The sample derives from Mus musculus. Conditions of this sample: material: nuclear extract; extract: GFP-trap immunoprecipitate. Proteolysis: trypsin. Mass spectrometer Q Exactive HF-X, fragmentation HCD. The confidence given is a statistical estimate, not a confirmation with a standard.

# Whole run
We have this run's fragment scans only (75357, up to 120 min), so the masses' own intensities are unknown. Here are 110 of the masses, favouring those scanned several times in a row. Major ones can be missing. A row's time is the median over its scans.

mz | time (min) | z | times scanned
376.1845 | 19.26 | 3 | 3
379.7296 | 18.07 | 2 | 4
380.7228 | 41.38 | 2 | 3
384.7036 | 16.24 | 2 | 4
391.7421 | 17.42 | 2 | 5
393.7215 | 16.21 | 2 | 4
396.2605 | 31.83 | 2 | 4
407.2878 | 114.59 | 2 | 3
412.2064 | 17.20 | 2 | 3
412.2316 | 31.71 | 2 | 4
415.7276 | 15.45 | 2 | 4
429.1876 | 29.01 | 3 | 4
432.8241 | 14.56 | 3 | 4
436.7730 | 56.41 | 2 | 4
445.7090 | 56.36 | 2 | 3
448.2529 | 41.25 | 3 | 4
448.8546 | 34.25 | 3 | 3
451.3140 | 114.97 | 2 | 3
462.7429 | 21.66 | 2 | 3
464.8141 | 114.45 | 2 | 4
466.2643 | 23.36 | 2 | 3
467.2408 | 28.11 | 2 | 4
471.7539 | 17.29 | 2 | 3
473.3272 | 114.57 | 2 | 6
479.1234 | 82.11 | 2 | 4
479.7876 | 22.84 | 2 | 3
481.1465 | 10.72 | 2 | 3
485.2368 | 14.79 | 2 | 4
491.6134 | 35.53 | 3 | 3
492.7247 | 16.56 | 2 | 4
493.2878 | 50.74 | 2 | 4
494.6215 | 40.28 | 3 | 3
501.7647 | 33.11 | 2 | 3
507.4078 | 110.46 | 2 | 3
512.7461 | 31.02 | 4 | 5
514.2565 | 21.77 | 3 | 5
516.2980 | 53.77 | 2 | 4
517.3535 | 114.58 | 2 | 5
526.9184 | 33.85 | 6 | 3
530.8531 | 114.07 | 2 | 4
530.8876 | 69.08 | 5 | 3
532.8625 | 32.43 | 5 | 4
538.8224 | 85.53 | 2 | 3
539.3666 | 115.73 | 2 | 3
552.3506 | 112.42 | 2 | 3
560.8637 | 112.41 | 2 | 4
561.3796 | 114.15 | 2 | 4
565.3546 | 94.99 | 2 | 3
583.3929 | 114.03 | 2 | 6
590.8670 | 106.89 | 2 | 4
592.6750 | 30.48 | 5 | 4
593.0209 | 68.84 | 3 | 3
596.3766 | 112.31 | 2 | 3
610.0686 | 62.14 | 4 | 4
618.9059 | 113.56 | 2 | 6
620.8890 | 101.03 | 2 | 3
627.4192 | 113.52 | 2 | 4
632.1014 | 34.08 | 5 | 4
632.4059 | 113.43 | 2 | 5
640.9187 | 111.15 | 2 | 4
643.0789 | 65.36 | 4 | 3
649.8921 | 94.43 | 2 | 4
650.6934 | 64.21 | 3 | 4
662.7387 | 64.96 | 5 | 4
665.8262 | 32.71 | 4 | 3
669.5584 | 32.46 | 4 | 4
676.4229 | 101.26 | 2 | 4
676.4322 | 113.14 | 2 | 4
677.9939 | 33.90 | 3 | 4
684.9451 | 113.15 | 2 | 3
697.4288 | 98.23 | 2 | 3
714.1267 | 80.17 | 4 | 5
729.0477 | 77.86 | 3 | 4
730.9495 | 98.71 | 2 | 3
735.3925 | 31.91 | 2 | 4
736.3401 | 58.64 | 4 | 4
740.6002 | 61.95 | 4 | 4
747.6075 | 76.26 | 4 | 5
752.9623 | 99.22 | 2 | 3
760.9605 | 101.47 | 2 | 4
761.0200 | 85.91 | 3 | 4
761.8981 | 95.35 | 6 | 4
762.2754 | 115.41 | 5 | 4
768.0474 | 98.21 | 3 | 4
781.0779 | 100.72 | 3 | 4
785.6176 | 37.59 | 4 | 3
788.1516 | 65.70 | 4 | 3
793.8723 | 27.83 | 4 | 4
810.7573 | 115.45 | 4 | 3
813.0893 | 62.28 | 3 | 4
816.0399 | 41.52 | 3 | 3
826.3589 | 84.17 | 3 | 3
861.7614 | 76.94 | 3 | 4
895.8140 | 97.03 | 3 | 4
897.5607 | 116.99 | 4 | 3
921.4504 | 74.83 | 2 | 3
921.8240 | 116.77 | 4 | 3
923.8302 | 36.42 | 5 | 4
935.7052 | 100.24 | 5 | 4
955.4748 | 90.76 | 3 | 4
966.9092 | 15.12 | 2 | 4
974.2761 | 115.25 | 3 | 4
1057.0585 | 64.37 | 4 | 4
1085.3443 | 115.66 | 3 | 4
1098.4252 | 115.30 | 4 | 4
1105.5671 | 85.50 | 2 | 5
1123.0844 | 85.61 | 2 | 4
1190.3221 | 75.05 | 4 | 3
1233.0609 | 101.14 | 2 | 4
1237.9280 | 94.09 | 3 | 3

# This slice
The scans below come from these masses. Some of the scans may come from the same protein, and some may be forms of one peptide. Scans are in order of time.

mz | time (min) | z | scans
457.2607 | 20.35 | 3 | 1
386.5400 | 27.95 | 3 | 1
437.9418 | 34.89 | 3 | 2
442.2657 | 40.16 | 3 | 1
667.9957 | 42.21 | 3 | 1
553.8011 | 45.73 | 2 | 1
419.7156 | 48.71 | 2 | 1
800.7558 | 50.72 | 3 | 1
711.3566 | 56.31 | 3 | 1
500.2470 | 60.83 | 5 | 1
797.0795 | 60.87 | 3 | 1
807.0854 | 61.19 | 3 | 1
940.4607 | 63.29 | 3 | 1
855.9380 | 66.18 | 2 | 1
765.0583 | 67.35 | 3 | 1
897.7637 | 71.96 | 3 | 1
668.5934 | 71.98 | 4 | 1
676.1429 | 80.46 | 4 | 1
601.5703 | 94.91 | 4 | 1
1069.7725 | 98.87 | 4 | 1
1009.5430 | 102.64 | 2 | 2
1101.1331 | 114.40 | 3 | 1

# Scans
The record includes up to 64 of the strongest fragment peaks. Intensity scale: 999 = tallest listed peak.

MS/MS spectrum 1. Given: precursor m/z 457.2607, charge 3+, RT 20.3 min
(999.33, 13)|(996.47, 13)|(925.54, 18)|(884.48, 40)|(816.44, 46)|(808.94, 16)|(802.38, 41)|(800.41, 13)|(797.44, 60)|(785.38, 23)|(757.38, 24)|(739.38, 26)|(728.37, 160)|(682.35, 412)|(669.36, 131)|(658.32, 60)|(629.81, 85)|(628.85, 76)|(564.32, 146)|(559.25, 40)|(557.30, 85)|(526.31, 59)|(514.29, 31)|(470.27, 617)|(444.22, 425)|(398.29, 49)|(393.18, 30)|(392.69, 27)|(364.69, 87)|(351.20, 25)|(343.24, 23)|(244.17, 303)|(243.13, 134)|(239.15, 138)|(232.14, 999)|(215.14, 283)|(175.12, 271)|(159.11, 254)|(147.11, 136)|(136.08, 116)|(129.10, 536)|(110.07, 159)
First choice: LETTKKPDNVPK, 99%
From: E3 ubiquitin-protein ligase BRE1A (Rnf20, Q5DTM8)
Interpreted peaks:
129.10  y1-H2O+
147.11  y1+
215.14  a2+
243.13  b2+
244.17  y2+
343.24  y3+
564.32  y10++
628.85  y11++
669.36  y6+
925.54  y8+

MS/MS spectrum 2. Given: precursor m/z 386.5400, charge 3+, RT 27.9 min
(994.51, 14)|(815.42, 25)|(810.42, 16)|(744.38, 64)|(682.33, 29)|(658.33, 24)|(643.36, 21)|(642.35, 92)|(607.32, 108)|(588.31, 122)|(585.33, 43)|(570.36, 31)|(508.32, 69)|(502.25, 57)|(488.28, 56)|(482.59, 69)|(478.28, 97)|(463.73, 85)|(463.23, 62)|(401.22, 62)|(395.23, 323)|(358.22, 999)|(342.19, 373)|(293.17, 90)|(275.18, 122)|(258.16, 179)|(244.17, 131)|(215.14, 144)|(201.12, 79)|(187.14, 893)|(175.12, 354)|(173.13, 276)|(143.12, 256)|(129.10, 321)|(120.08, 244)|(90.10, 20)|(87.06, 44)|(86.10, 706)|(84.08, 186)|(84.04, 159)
First choice: TIQAHEGFVR, 99%
From: DDB1- and CUL4-associated factor 13 (Dcaf13, Q6PAC3)
Interpreted peaks:
84.04  immonium E-H2O
86.10  immonium L/I
120.08  immonium F
175.12  y1+
187.14  a2+
215.14  b2+
463.23  y8-H2O++
463.73  y8-NH3++
478.28  y4+
607.32  y5+
744.38  y6+
815.42  y7+

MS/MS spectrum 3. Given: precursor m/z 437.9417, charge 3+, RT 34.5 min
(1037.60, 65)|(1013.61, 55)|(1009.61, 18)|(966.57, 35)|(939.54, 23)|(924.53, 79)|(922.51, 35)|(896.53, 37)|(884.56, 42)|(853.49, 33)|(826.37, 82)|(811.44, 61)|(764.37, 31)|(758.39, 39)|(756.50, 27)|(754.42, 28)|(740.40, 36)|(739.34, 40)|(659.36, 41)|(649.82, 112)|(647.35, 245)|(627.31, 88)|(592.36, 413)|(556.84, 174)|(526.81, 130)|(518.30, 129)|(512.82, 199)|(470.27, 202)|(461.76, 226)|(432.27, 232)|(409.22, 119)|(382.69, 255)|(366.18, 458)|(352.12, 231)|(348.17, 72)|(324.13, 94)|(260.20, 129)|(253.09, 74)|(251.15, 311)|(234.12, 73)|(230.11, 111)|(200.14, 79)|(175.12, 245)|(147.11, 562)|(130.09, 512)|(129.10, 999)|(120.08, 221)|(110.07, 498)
First choice: KAVEQIRNILK, 99%
From: Splicing factor 1 (Sf1, Q64213)
Interpreted peaks:
129.10  y1-H2O+
130.09  y1-NH3+
147.11  y1+
200.14  b2+
260.20  y2+
432.27  p-NH3+++
461.76  b8-NH3++
470.27  b8++
518.30  b9-NH3++
526.81  b9++
556.84  y9++
592.36  y10++
756.50  y6+
884.56  y7+
922.51  b8-NH3+
939.54  b8+
1013.61  y8+

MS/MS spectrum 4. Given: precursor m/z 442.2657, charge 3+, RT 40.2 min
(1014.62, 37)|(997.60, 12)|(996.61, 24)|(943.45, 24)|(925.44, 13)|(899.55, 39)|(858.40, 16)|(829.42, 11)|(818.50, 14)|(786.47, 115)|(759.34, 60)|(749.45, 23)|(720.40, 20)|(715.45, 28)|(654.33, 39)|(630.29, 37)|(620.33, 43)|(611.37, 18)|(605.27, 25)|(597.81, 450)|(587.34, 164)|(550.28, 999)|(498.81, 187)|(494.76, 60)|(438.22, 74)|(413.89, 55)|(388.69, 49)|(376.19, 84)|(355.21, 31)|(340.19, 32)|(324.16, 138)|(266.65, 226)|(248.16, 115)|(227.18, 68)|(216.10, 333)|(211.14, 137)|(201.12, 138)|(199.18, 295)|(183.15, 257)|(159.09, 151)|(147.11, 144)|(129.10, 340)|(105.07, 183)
First choice: SQLPIAKPLETK, 99%
From: Transcription initiation factor TFIID subunit 3 (Taf3, Q5HZG4)
Interpreted peaks:
129.10  y1-H2O+
147.11  y1+
216.10  b2+
248.16  y2+
340.19  internal-PLE
498.81  y9++
587.34  y5+
786.47  y7+
899.55  y8+
996.61  y9+

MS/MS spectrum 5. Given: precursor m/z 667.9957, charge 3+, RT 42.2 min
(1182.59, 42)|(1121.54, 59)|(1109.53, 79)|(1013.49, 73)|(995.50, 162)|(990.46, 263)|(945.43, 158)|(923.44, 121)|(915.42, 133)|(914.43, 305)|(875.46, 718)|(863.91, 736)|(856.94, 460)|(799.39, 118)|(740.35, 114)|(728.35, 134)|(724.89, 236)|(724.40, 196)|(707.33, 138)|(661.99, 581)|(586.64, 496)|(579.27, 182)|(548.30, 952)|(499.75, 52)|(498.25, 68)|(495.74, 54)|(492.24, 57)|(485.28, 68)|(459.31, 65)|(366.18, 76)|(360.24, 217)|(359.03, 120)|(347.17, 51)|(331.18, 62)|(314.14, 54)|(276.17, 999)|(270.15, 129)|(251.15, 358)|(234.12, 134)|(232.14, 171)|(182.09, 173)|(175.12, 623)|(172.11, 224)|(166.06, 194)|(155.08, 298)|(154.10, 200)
First choice: EDDNRILRPWQSSETR, 90%
From: Splicing factor 1 (Sf1, Q64213)
Interpreted peaks:
175.12  y1+
276.17  y2+
492.24  y4+
495.74  y8++
498.25  b8-NH3++
548.30  y13+++
579.27  y5+
586.64  y14+++
661.99  p-H2O+++
707.33  y6+
799.39  b13++
863.91  b14++
914.43  b15++
990.46  y8+
995.50  b8-NH3+

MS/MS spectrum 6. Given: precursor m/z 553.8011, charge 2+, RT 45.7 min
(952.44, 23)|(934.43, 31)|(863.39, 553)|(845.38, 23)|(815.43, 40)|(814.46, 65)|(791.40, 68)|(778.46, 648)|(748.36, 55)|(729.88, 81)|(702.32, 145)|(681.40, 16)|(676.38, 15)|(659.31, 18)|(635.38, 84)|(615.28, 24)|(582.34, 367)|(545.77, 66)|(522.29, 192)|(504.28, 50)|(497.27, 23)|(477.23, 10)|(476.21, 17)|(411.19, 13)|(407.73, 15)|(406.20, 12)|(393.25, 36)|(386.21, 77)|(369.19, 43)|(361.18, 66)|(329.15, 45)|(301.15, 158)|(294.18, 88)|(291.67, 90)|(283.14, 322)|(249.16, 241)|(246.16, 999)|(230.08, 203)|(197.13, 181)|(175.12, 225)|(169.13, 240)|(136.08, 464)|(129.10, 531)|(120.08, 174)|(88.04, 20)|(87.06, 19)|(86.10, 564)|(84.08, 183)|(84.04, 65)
First choice: GDGVPVPVPNR, 99%
From: AT-rich interactive domain-containing protein 3B (Arid3b, Q9Z1N7)
Interpreted peaks:
87.06  immonium N
88.04  immonium D
175.12  y1+
230.08  b3+
291.67  y5++
294.18  internal-PVP
301.15  a4+
329.15  b4+
369.19  y3-NH3+
386.21  y3+
393.25  internal-VPVP
582.34  y5+
778.46  y7+

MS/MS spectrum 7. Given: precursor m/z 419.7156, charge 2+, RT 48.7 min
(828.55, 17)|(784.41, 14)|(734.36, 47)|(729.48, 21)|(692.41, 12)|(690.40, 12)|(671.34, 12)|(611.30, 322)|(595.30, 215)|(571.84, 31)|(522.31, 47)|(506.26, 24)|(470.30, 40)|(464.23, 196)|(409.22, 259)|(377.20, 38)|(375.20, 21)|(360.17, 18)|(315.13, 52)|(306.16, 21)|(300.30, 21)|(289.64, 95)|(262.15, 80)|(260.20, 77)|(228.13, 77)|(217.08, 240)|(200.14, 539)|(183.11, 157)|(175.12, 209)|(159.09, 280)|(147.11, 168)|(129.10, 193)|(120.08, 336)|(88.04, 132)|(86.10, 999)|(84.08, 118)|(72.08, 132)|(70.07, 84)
First choice: NLFSMAR, 90%
From: AT-rich interactive domain-containing protein 3B (Arid3b, Q9Z1N7)
Interpreted peaks:
86.10  immonium L/I
120.08  immonium F
175.12  y1+
200.14  a2+
228.13  b2+
360.17  y3-NH3+
375.20  b3+
377.20  y3+
464.23  y4+
611.30  y5+

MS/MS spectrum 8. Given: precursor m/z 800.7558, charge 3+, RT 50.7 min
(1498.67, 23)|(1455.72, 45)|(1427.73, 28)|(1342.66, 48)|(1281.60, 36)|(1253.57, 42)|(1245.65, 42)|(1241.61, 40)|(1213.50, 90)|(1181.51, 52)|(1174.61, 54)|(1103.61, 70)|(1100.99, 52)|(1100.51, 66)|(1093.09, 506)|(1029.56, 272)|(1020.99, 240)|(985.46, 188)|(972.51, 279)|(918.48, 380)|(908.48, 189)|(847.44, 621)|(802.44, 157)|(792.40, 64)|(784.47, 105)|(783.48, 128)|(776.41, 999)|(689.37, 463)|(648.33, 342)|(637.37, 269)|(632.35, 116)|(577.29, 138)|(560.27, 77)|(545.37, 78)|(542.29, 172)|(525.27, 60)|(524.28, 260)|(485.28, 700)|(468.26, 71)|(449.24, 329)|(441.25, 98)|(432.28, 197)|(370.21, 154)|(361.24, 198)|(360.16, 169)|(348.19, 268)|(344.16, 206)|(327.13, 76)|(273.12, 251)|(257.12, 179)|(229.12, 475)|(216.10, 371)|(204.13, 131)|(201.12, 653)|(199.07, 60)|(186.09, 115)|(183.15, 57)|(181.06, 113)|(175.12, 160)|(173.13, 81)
First choice: SQGAIQGRPPYAASAEEVAKELK, 90%
From: Constitutive coactivator of PPAR-gamma-like protein 1 (FAM120A, Q6A0A9)
Interpreted peaks:
199.07  b2-NH3+
216.10  b2+
273.12  b3+
327.13  b4-NH3+
344.16  b4+
908.48  y17++
972.51  y18++
1093.09  y21++
1427.73  a15+
1455.72  b15+

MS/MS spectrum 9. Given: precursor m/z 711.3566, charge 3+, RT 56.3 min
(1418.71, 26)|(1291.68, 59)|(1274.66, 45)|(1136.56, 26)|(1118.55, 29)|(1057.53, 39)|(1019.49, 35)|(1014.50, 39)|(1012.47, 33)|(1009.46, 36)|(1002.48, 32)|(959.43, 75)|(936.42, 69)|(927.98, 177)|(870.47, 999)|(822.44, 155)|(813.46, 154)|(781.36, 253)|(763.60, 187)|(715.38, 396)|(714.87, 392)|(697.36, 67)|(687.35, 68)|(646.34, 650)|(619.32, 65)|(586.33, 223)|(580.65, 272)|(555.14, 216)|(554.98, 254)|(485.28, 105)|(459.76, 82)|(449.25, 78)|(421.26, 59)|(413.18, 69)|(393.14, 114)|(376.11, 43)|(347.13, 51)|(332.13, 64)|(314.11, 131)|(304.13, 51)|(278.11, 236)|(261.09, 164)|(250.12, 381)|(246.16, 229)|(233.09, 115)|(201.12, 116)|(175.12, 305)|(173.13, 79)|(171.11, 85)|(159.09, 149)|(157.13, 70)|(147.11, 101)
First choice: NYDPTLHPFEVPREYVR, 90%
From: DDB1- and CUL4-associated factor 13 (Dcaf13, Q6PAC3)
Interpreted peaks:
175.12  y1+
250.12  a2+
261.09  b2-NH3+
278.11  b2+
376.11  b3-NH3+
393.14  b3+
449.25  internal-PTLH
459.76  y7++
580.65  y14+++
646.34  y10++
714.87  y11++
715.38  y11++ iso1
870.47  y14++
927.98  y15++
1274.66  y10-NH3+
1291.68  y10+

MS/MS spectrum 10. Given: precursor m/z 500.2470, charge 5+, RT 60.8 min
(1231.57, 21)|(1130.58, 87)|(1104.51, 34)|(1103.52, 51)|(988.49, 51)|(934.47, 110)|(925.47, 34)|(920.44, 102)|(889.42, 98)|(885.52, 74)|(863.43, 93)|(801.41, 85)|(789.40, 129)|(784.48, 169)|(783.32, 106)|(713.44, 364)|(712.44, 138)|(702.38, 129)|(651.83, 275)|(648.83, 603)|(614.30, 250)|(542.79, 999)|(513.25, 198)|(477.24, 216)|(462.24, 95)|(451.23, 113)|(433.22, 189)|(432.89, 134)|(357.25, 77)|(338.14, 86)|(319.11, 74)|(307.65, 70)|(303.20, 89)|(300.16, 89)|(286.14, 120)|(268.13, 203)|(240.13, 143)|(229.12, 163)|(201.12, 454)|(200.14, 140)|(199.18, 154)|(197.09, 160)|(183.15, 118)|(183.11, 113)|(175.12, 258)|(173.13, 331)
First choice: NIHDTSDLDAIAKDVFQHSQSR, 90%
From: Constitutive coactivator of PPAR-gamma-like protein 1 (FAM120A, Q6A0A9)
Interpreted peaks:
175.12  y1+
200.14  a2+
300.16  internal-LDA
307.65  y5++
477.24  y4+
614.30  y5+
651.83  y11++
783.32  b7+
801.41  y14++
889.42  y7+
988.49  y8+
1103.52  y9+
Probably mixed in: IPGVPIMYLSNHR, 3+, precursor 499.61. Ions: y4+ 513.25, y6+ 789.40, y7+ 920.44, y9+ 1130.58

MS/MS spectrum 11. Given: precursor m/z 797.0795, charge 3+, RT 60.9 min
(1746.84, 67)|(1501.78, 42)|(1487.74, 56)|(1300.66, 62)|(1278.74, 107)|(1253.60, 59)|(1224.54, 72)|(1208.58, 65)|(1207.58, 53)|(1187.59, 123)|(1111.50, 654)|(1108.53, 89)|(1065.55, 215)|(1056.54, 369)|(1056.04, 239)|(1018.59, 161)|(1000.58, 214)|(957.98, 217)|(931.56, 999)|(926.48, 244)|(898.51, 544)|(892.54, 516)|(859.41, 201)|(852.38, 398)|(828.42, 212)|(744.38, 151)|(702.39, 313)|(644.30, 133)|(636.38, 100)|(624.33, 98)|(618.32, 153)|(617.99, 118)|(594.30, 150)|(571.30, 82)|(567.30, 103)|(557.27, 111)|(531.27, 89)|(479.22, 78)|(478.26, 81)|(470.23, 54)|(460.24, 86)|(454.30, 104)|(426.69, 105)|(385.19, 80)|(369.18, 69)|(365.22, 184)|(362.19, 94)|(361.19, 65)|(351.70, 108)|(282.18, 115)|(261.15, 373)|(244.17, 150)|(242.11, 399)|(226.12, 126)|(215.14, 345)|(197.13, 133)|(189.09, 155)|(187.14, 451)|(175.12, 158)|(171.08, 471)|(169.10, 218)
First choice: TSAPAEAPRDDPPKAELPAITIE, 90%
From: Zinc finger and BTB domain-containing protein 44 (Zbtb44, A0A1L1SSL7)
Interpreted peaks:
171.08  b2-H2O+
189.09  b2+
242.11  b3-H2O+
261.15  y2+
282.18  internal-LPA
362.19  y3+
369.18  internal-APAE
557.27  b6+
644.30  b13-H2O++
957.98  b19++
1056.04  b21-H2O++
1056.54  b21-NH3++
1065.55  y20++
1111.50  b11+
1208.58  b12+
1278.74  y12+
1487.74  b15-NH3+
1746.84  b17+

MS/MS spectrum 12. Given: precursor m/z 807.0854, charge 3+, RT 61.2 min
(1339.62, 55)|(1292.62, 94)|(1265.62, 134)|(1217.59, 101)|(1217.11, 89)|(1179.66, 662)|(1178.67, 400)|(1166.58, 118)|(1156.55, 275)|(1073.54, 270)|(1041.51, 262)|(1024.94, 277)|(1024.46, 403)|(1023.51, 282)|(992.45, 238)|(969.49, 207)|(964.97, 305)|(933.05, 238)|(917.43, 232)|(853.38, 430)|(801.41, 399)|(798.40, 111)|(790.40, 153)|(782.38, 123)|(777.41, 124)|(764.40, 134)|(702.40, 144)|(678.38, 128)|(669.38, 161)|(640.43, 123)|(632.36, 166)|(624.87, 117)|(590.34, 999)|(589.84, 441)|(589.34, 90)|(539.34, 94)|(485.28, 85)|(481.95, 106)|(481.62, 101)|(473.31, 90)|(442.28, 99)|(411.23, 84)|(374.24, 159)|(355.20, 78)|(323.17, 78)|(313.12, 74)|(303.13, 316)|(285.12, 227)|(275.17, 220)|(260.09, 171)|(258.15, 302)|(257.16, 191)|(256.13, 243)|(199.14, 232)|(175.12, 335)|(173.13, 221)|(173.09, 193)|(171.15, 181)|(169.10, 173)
First choice: not identified

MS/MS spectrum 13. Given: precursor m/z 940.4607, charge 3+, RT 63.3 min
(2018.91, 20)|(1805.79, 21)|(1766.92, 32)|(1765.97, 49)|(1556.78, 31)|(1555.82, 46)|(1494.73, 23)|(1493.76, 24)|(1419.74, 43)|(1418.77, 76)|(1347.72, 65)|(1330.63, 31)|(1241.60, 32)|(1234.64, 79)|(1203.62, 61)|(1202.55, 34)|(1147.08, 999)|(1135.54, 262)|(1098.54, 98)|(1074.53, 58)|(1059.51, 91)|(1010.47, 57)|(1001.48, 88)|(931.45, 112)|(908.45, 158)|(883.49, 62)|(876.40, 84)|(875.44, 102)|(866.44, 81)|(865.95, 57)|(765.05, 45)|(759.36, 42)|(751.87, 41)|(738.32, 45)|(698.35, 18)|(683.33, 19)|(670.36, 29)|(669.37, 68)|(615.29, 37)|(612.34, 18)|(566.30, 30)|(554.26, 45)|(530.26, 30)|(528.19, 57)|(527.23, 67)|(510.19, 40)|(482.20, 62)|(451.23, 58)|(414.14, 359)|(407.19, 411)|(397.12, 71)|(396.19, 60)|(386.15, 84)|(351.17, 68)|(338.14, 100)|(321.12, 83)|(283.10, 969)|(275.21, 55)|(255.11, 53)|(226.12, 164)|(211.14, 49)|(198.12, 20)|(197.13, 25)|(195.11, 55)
First choice: D(-h2o)GQMLPGEDEPLHALVTANTMENVKK, 40%
From: Splicing factor 1 (Sf1, Q64213), if the peptide is right
Interpreted peaks:
211.14  internal-LP
255.11  a3+
275.21  y2+
283.10  b3+
386.15  a4+
397.12  b4-NH3+
414.14  b4+
510.19  b5-NH3+
527.23  b5+
883.49  y16++
1098.54  y20++
1147.08  y21++
1203.62  y22++
1234.64  y11+
1347.72  y12+
1418.77  y13+
1555.82  y14+
1765.97  y16+

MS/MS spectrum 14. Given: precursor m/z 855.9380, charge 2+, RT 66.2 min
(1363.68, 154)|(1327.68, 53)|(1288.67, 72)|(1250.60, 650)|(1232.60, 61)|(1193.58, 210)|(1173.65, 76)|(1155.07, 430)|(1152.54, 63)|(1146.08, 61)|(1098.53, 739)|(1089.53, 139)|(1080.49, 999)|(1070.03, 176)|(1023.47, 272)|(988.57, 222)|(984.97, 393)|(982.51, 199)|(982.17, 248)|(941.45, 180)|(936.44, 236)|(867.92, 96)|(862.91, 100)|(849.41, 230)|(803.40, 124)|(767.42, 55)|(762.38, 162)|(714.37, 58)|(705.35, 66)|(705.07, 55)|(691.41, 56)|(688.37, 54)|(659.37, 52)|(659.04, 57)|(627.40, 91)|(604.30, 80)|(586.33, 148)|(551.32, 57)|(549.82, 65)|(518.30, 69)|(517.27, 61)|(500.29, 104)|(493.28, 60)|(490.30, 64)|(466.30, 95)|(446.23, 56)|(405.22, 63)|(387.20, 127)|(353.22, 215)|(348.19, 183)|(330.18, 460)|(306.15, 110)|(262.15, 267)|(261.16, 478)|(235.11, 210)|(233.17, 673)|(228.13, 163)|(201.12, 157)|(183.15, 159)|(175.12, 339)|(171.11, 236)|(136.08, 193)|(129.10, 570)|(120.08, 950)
First choice: FSILGLGSSSGTSASSPR, 99%
From: AT-rich interactive domain-containing protein 3B (Arid3b, Q9Z1N7)
Interpreted peaks:
120.08  immonium F
171.11  internal-LG
175.12  y1+
201.12  internal-SI
228.13  internal-GLG
235.11  b2+
330.18  b3-H2O+
348.19  b3+
446.23  y4+
490.30  a5+
500.29  b5-H2O+
517.27  y5+
518.30  b5+
604.30  y6+
705.35  y7+
762.38  y8+
849.41  y9+
936.44  y10+
1023.47  y11+
1080.49  y12+
1193.58  y13+
1232.60  y14-H2O+
1250.60  y14+
1363.68  y15+

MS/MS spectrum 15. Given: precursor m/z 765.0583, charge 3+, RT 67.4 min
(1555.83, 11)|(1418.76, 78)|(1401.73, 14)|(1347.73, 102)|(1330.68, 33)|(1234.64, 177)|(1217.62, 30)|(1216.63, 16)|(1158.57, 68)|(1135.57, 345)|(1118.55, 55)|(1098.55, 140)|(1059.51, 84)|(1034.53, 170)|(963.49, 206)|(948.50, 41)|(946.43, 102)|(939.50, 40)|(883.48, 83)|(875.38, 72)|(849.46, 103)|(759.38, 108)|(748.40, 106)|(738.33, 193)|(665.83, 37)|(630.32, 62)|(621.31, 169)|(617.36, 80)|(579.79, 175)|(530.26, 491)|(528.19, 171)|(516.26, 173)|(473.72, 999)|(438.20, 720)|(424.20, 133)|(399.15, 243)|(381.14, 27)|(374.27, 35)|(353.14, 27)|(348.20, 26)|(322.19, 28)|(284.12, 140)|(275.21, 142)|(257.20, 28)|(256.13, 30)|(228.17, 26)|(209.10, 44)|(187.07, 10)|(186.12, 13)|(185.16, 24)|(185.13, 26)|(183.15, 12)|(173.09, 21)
First choice: PGEDEPLHALVTANTMENVKK, 99%
From: Splicing factor 1 (Sf1, Q64213)
Interpreted peaks:
173.09  internal-TA
185.13  internal-AL
187.07  internal-GE
209.10  internal-HA
228.17  internal-VK
256.13  a3+
257.20  y2-H2O+
275.21  y2+
284.12  b3+
322.19  internal-LHA
348.20  internal-PLH
374.27  y3+
381.14  b4-H2O+
399.15  b4+
438.20  b8++
473.72  b9++
528.19  b5+
530.26  b10++
579.79  b11++
617.36  y5+
621.31  b12-H2O++
630.32  b12++
665.83  b13++
738.33  b7+
748.40  y6+
759.38  p-NH3+++
883.48  y16++
939.50  y17-NH3++
963.49  y8+
1034.53  y9+
1059.51  b10+
1098.55  y20++
1118.55  y10-NH3+
1135.57  y10+
1158.57  b11+
1216.63  y11-H2O+
1217.62  y11-NH3+
1234.64  y11+
1347.73  y12+
1401.73  y13-NH3+
1418.76  y13+
1555.83  y14+

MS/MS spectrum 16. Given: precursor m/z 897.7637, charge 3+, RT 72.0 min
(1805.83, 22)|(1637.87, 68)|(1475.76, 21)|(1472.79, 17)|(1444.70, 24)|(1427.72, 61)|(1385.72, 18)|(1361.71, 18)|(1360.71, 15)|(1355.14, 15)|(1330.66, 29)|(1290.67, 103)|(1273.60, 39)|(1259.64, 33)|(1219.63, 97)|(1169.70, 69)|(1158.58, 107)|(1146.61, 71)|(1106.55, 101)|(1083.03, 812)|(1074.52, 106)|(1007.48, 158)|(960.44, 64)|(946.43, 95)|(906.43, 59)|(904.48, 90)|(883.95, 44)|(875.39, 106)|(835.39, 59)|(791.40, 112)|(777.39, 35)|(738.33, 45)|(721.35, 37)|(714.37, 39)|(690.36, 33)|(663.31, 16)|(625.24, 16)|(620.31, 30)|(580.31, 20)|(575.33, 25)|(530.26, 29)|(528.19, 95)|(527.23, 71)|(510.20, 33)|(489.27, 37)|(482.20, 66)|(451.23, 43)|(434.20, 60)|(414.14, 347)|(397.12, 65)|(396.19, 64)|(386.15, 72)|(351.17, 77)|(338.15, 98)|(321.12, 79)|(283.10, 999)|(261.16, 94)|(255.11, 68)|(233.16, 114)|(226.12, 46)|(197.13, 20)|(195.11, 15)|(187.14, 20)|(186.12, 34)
First choice: D(-h2o)GQMLPGEDEPLHALVTANTMENVK, 85%
From: Splicing factor 1 (Sf1, Q64213)
Interpreted peaks:
255.11  a3+
283.10  b3+
386.15  a4+
397.12  b4-NH3+
414.14  b4+
489.27  y4+
510.20  b5-NH3+
527.23  b5+
528.19  internal-PGEDE
620.31  y5+
625.24  internal-PGEDEP
714.37  y13++
721.35  y6+
835.39  y7+
883.95  y16++
906.43  y8+
1007.48  y9+
1074.52  y20-NH3++
1083.03  y20++
1106.55  y10+
1219.63  y11+
1290.67  y12+
1427.72  y13+
1637.87  y15+

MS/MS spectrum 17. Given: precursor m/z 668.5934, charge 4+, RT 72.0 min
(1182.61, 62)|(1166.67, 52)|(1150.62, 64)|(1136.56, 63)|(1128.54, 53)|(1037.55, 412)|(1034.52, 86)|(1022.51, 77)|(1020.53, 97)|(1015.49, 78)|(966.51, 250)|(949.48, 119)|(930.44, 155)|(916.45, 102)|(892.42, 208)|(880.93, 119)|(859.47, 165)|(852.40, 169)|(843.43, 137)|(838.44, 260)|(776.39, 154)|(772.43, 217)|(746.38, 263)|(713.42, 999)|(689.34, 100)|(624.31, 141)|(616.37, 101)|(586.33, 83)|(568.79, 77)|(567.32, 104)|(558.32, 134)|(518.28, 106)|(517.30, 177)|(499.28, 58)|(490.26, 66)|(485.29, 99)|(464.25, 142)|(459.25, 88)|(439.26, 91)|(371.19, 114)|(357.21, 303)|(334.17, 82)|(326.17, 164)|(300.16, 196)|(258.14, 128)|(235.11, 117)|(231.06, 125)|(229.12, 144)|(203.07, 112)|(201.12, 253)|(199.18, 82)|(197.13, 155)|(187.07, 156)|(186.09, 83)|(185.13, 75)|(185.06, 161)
First choice: GVQGFQDYIEKHCPSAVVPVELQK, 60%
From: Constitutive coactivator of PPAR-gamma-like protein 1 (FAM120A, Q6A0A9), if the peptide is right
Interpreted peaks:
258.14  y2-NH3+
326.17  internal-PVE
357.21  y6++
371.19  internal-ELQ
439.26  internal-PVEL
499.28  y4-H2O+
517.30  y4+
567.32  internal-PVELQ
616.37  y5+
624.31  b11-H2O++
713.42  y6+
930.44  b17++
1166.67  y11+

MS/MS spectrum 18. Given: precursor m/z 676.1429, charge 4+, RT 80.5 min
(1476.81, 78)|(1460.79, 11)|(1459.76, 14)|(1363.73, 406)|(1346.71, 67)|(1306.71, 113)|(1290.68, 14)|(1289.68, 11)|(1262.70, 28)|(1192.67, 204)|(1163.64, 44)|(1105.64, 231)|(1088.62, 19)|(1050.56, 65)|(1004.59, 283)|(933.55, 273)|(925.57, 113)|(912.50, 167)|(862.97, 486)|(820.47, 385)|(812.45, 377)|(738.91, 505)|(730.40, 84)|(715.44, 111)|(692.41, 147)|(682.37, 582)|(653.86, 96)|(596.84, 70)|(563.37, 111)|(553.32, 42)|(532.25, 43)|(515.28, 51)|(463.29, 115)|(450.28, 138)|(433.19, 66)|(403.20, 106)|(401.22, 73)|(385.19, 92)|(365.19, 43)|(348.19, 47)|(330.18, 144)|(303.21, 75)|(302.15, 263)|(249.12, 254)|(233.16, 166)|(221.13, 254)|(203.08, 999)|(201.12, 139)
First choice: VQHITDATLAIVKGETVPLDVLQIK, 90%
From: Acylglycerol kinase, mitochondrial (Agk, Q9ESW4)
Interpreted peaks:
365.19  b3+
463.29  y8++
715.44  y6+
925.57  y8+
1050.56  b10+
1163.64  b11+
Probably mixed in: MAVTFIGNSTAIQELFKR, 3+, precursor 676.03. Ions: b2+ 203.08, b3+ 302.15, y2+ 303.21, b4+ 403.20, y3+ 450.28, y4+ 563.37, y5+ 692.41, y6+ 820.47, y7+ 933.55, y8+ 1004.59, y9+ 1105.64, y10+ 1192.67, y11+ 1306.71, y12+ 1363.73, y13+ 1476.81

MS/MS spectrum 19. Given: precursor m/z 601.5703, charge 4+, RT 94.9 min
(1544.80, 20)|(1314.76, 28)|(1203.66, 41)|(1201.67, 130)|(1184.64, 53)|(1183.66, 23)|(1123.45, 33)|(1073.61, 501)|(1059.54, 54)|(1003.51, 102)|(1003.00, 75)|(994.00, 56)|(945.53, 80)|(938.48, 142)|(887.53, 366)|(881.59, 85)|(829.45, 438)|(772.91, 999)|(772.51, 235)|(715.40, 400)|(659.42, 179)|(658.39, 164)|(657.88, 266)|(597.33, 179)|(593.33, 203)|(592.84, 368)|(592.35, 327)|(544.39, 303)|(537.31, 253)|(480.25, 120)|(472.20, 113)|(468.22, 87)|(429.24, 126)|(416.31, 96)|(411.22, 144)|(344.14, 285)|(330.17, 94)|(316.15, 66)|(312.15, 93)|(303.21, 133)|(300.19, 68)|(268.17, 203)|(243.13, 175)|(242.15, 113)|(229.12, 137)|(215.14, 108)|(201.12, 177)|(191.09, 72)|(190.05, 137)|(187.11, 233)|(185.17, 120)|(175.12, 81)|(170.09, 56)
First choice: VSVLESMIDDLQWDIDKIRK, 99%
From: E3 ubiquitin-protein ligase BRE1A (Rnf20, Q5DTM8)
Interpreted peaks:
187.11  b2+
201.12  internal-ID-CO
215.14  internal-LE-CO
229.12  internal-ID
242.15  internal-LQ
243.13  internal-LE
268.17  b3-H2O+
300.19  internal-SVL
303.21  y2+
312.15  internal-LES-H2O
330.17  internal-LES
344.14  internal-IDD
429.24  internal-SVLE
472.20  internal-DDLQ
537.31  y8++
544.39  y4+
597.33  b6-H2O+
657.88  y10++
659.42  y5+
715.40  y11++
772.51  y6+
772.91  y12++
829.45  y13++
887.53  y7+
938.48  y15++
994.00  y16-H2O++
1003.00  y16++
1003.51  y16++ iso1
1059.54  y17++
1073.61  y8+
1183.66  y9-H2O+
1184.64  y9-NH3+
1201.67  y9+
1314.76  y10+
1544.80  y12+

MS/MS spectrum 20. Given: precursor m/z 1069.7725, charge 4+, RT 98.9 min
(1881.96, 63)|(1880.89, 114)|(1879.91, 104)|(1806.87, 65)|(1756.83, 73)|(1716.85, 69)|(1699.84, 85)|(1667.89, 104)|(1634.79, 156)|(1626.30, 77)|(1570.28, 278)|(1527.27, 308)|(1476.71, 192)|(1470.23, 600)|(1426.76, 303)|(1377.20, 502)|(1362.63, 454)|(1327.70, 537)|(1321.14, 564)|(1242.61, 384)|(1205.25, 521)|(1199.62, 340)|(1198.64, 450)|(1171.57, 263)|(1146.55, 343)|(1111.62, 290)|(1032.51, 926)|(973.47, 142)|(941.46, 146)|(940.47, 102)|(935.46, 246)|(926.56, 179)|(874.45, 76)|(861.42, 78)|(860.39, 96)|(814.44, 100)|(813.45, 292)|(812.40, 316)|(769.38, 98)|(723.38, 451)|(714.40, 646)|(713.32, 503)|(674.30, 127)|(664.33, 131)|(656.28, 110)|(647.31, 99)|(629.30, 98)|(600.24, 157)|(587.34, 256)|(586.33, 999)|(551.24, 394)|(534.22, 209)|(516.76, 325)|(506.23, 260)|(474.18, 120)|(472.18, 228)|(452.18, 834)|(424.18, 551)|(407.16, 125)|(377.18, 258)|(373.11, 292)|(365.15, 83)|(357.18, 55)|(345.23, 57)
First choice: SSNYVLTDEQSLWIEDTTKSVYQLLSENPPDGERFSK, 90%
From: THO complex subunit 1 (Thoc1, Q8R3N6)
Interpreted peaks:
365.15  internal-SNY
377.18  internal-NYV
424.18  a4+
452.18  b4+
474.18  internal-TDEQ
516.76  y9++
534.22  b5-NH3+
551.24  b5+
629.30  y11-H2O++
647.31  b6-NH3+
664.33  b6+
723.38  y6+
935.46  y8+
1032.51  y9+
1146.55  y10+
1242.61  y32+++
1362.63  y12+
1470.23  y25++
1570.28  y27++
1699.84  y15-NH3+
1716.85  y15+
1806.87  y31++
1879.91  y16+

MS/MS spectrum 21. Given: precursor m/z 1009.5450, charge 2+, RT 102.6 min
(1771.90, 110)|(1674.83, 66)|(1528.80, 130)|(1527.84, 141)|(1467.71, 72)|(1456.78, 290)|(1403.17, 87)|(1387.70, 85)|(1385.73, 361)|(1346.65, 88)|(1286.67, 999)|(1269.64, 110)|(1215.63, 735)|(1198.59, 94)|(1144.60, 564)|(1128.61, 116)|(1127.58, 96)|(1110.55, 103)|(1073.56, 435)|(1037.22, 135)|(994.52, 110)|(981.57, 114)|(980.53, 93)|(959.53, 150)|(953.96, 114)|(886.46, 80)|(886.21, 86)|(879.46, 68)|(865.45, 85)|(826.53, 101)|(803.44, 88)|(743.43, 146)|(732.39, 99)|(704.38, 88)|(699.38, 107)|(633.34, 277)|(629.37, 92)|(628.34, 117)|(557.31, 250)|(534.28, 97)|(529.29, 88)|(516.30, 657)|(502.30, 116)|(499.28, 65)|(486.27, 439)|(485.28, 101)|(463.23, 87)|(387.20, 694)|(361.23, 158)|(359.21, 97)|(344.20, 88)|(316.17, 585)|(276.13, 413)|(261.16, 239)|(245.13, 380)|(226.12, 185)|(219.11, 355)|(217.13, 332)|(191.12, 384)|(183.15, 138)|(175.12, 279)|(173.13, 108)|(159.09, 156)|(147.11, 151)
First choice: FVPFAAVAAANCINIPLMR, 90%
From: Sideroflexin-1 (Sfxn1, Q99JR1) (or a close relative)
Interpreted peaks:
175.12  y1+
191.12  internal-FA-CO
217.13  internal-PF-CO
219.11  internal-FA
245.13  internal-PF
316.17  internal-PFA
344.20  b3+
387.20  internal-PFAA
486.27  internal-PFAAV
499.28  y4-NH3+
516.30  y4+
557.31  internal-PFAAVA
629.37  y5+
633.34  b6+
743.43  y6+
803.44  b8+
886.46  y17++
959.53  y8+
1073.56  y9+
1127.58  y10-NH3+
1144.60  y10+
1198.59  y11-NH3+
1215.63  y11+
1269.64  y12-NH3+
1286.67  y12+
1385.73  y13+
1456.78  y14+
1527.84  y15+
1771.90  y17+

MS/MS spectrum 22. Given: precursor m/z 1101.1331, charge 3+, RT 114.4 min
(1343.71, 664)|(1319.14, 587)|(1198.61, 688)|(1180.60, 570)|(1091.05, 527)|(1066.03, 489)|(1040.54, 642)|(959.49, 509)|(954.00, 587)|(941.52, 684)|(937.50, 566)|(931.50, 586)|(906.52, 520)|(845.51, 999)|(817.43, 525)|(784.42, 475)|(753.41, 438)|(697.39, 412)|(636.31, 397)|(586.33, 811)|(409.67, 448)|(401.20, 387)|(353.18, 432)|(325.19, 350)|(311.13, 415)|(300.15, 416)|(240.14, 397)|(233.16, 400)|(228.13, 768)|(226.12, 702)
First choice: no reliable match

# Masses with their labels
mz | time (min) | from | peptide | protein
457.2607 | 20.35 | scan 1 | LETTKKPDNVPK | Rnf20
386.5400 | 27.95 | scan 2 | TIQAHEGFVR | Dcaf13
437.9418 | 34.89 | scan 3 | KAVEQIRNILK | Sf1
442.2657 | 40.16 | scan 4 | SQLPIAKPLETK | Taf3
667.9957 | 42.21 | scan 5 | EDDNRILRPWQSSETR | Sf1
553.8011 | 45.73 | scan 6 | GDGVPVPVPNR | Arid3b
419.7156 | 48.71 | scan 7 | NLFSMAR | Arid3b
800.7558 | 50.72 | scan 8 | SQGAIQGRPPYAASAEEVAKELK | FAM120A
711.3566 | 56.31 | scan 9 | NYDPTLHPFEVPREYVR | Dcaf13
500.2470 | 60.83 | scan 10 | NIHDTSDLDAIAKDVFQHSQSR | FAM120A
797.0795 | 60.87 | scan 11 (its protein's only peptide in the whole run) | TSAPAEAPRDDPPKAELPAITIE | Zbtb44 (rests on one peptide)
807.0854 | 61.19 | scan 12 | not assigned | -
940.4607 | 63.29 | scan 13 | D(-h2o)GQMLPGEDEPLHALVTANTMENVKK (only a guess) | Sf1, if the peptide is right
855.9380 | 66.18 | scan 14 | FSILGLGSSSGTSASSPR | Arid3b
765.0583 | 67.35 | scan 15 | PGEDEPLHALVTANTMENVKK | Sf1
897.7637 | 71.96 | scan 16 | D(-h2o)GQMLPGEDEPLHALVTANTMENVK | Sf1
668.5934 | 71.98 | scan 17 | GVQGFQDYIEKHCPSAVVPVELQK (uncertain) | FAM120A, if the peptide is right
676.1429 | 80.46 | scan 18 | VQHITDATLAIVKGETVPLDVLQIK | Agk
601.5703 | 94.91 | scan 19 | VSVLESMIDDLQWDIDKIRK | Rnf20
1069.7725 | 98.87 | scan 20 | SSNYVLTDEQSLWIEDTTKSVYQLLSENPPDGERFSK | Thoc1
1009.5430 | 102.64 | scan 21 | FVPFAAVAAANCINIPLMR | Sfxn1 (or a close relative)
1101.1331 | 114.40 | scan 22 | not assigned | -

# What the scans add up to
- Scans 1 and 19: 2 peptides of E3 ubiquitin-protein ligase BRE1A (Rnf20, Q5DTM8). These scans cover residues 264-283 and 891-902 of its 973 residues.
- Scans 2 and 9: 2 peptides of DDB1- and CUL4-associated factor 13 (Dcaf13, Q6PAC3). These scans cover residues 27-43 and 104-113 of its 445 residues.
- Scans 3, 5, 15 and 16: 4 peptides of Splicing factor 1 (Sf1, Q64213). These scans cover residues 192-227 and 256-271 of its 653 residues. Scan 13 may belong here too.
- Scans 6, 7 and 14: 3 peptides of AT-rich interactive domain-containing protein 3B (Arid3b, Q9Z1N7). These scans cover residues 371-388, 398-408 and 462-468 of its 568 residues.
- Scans 8 and 10: 2 peptides of Constitutive coactivator of PPAR-gamma-like protein 1 (FAM120A, Q6A0A9). These scans cover residues 292-313 and 1008-1030 of its 1112 residues. Scan 17 may belong here too.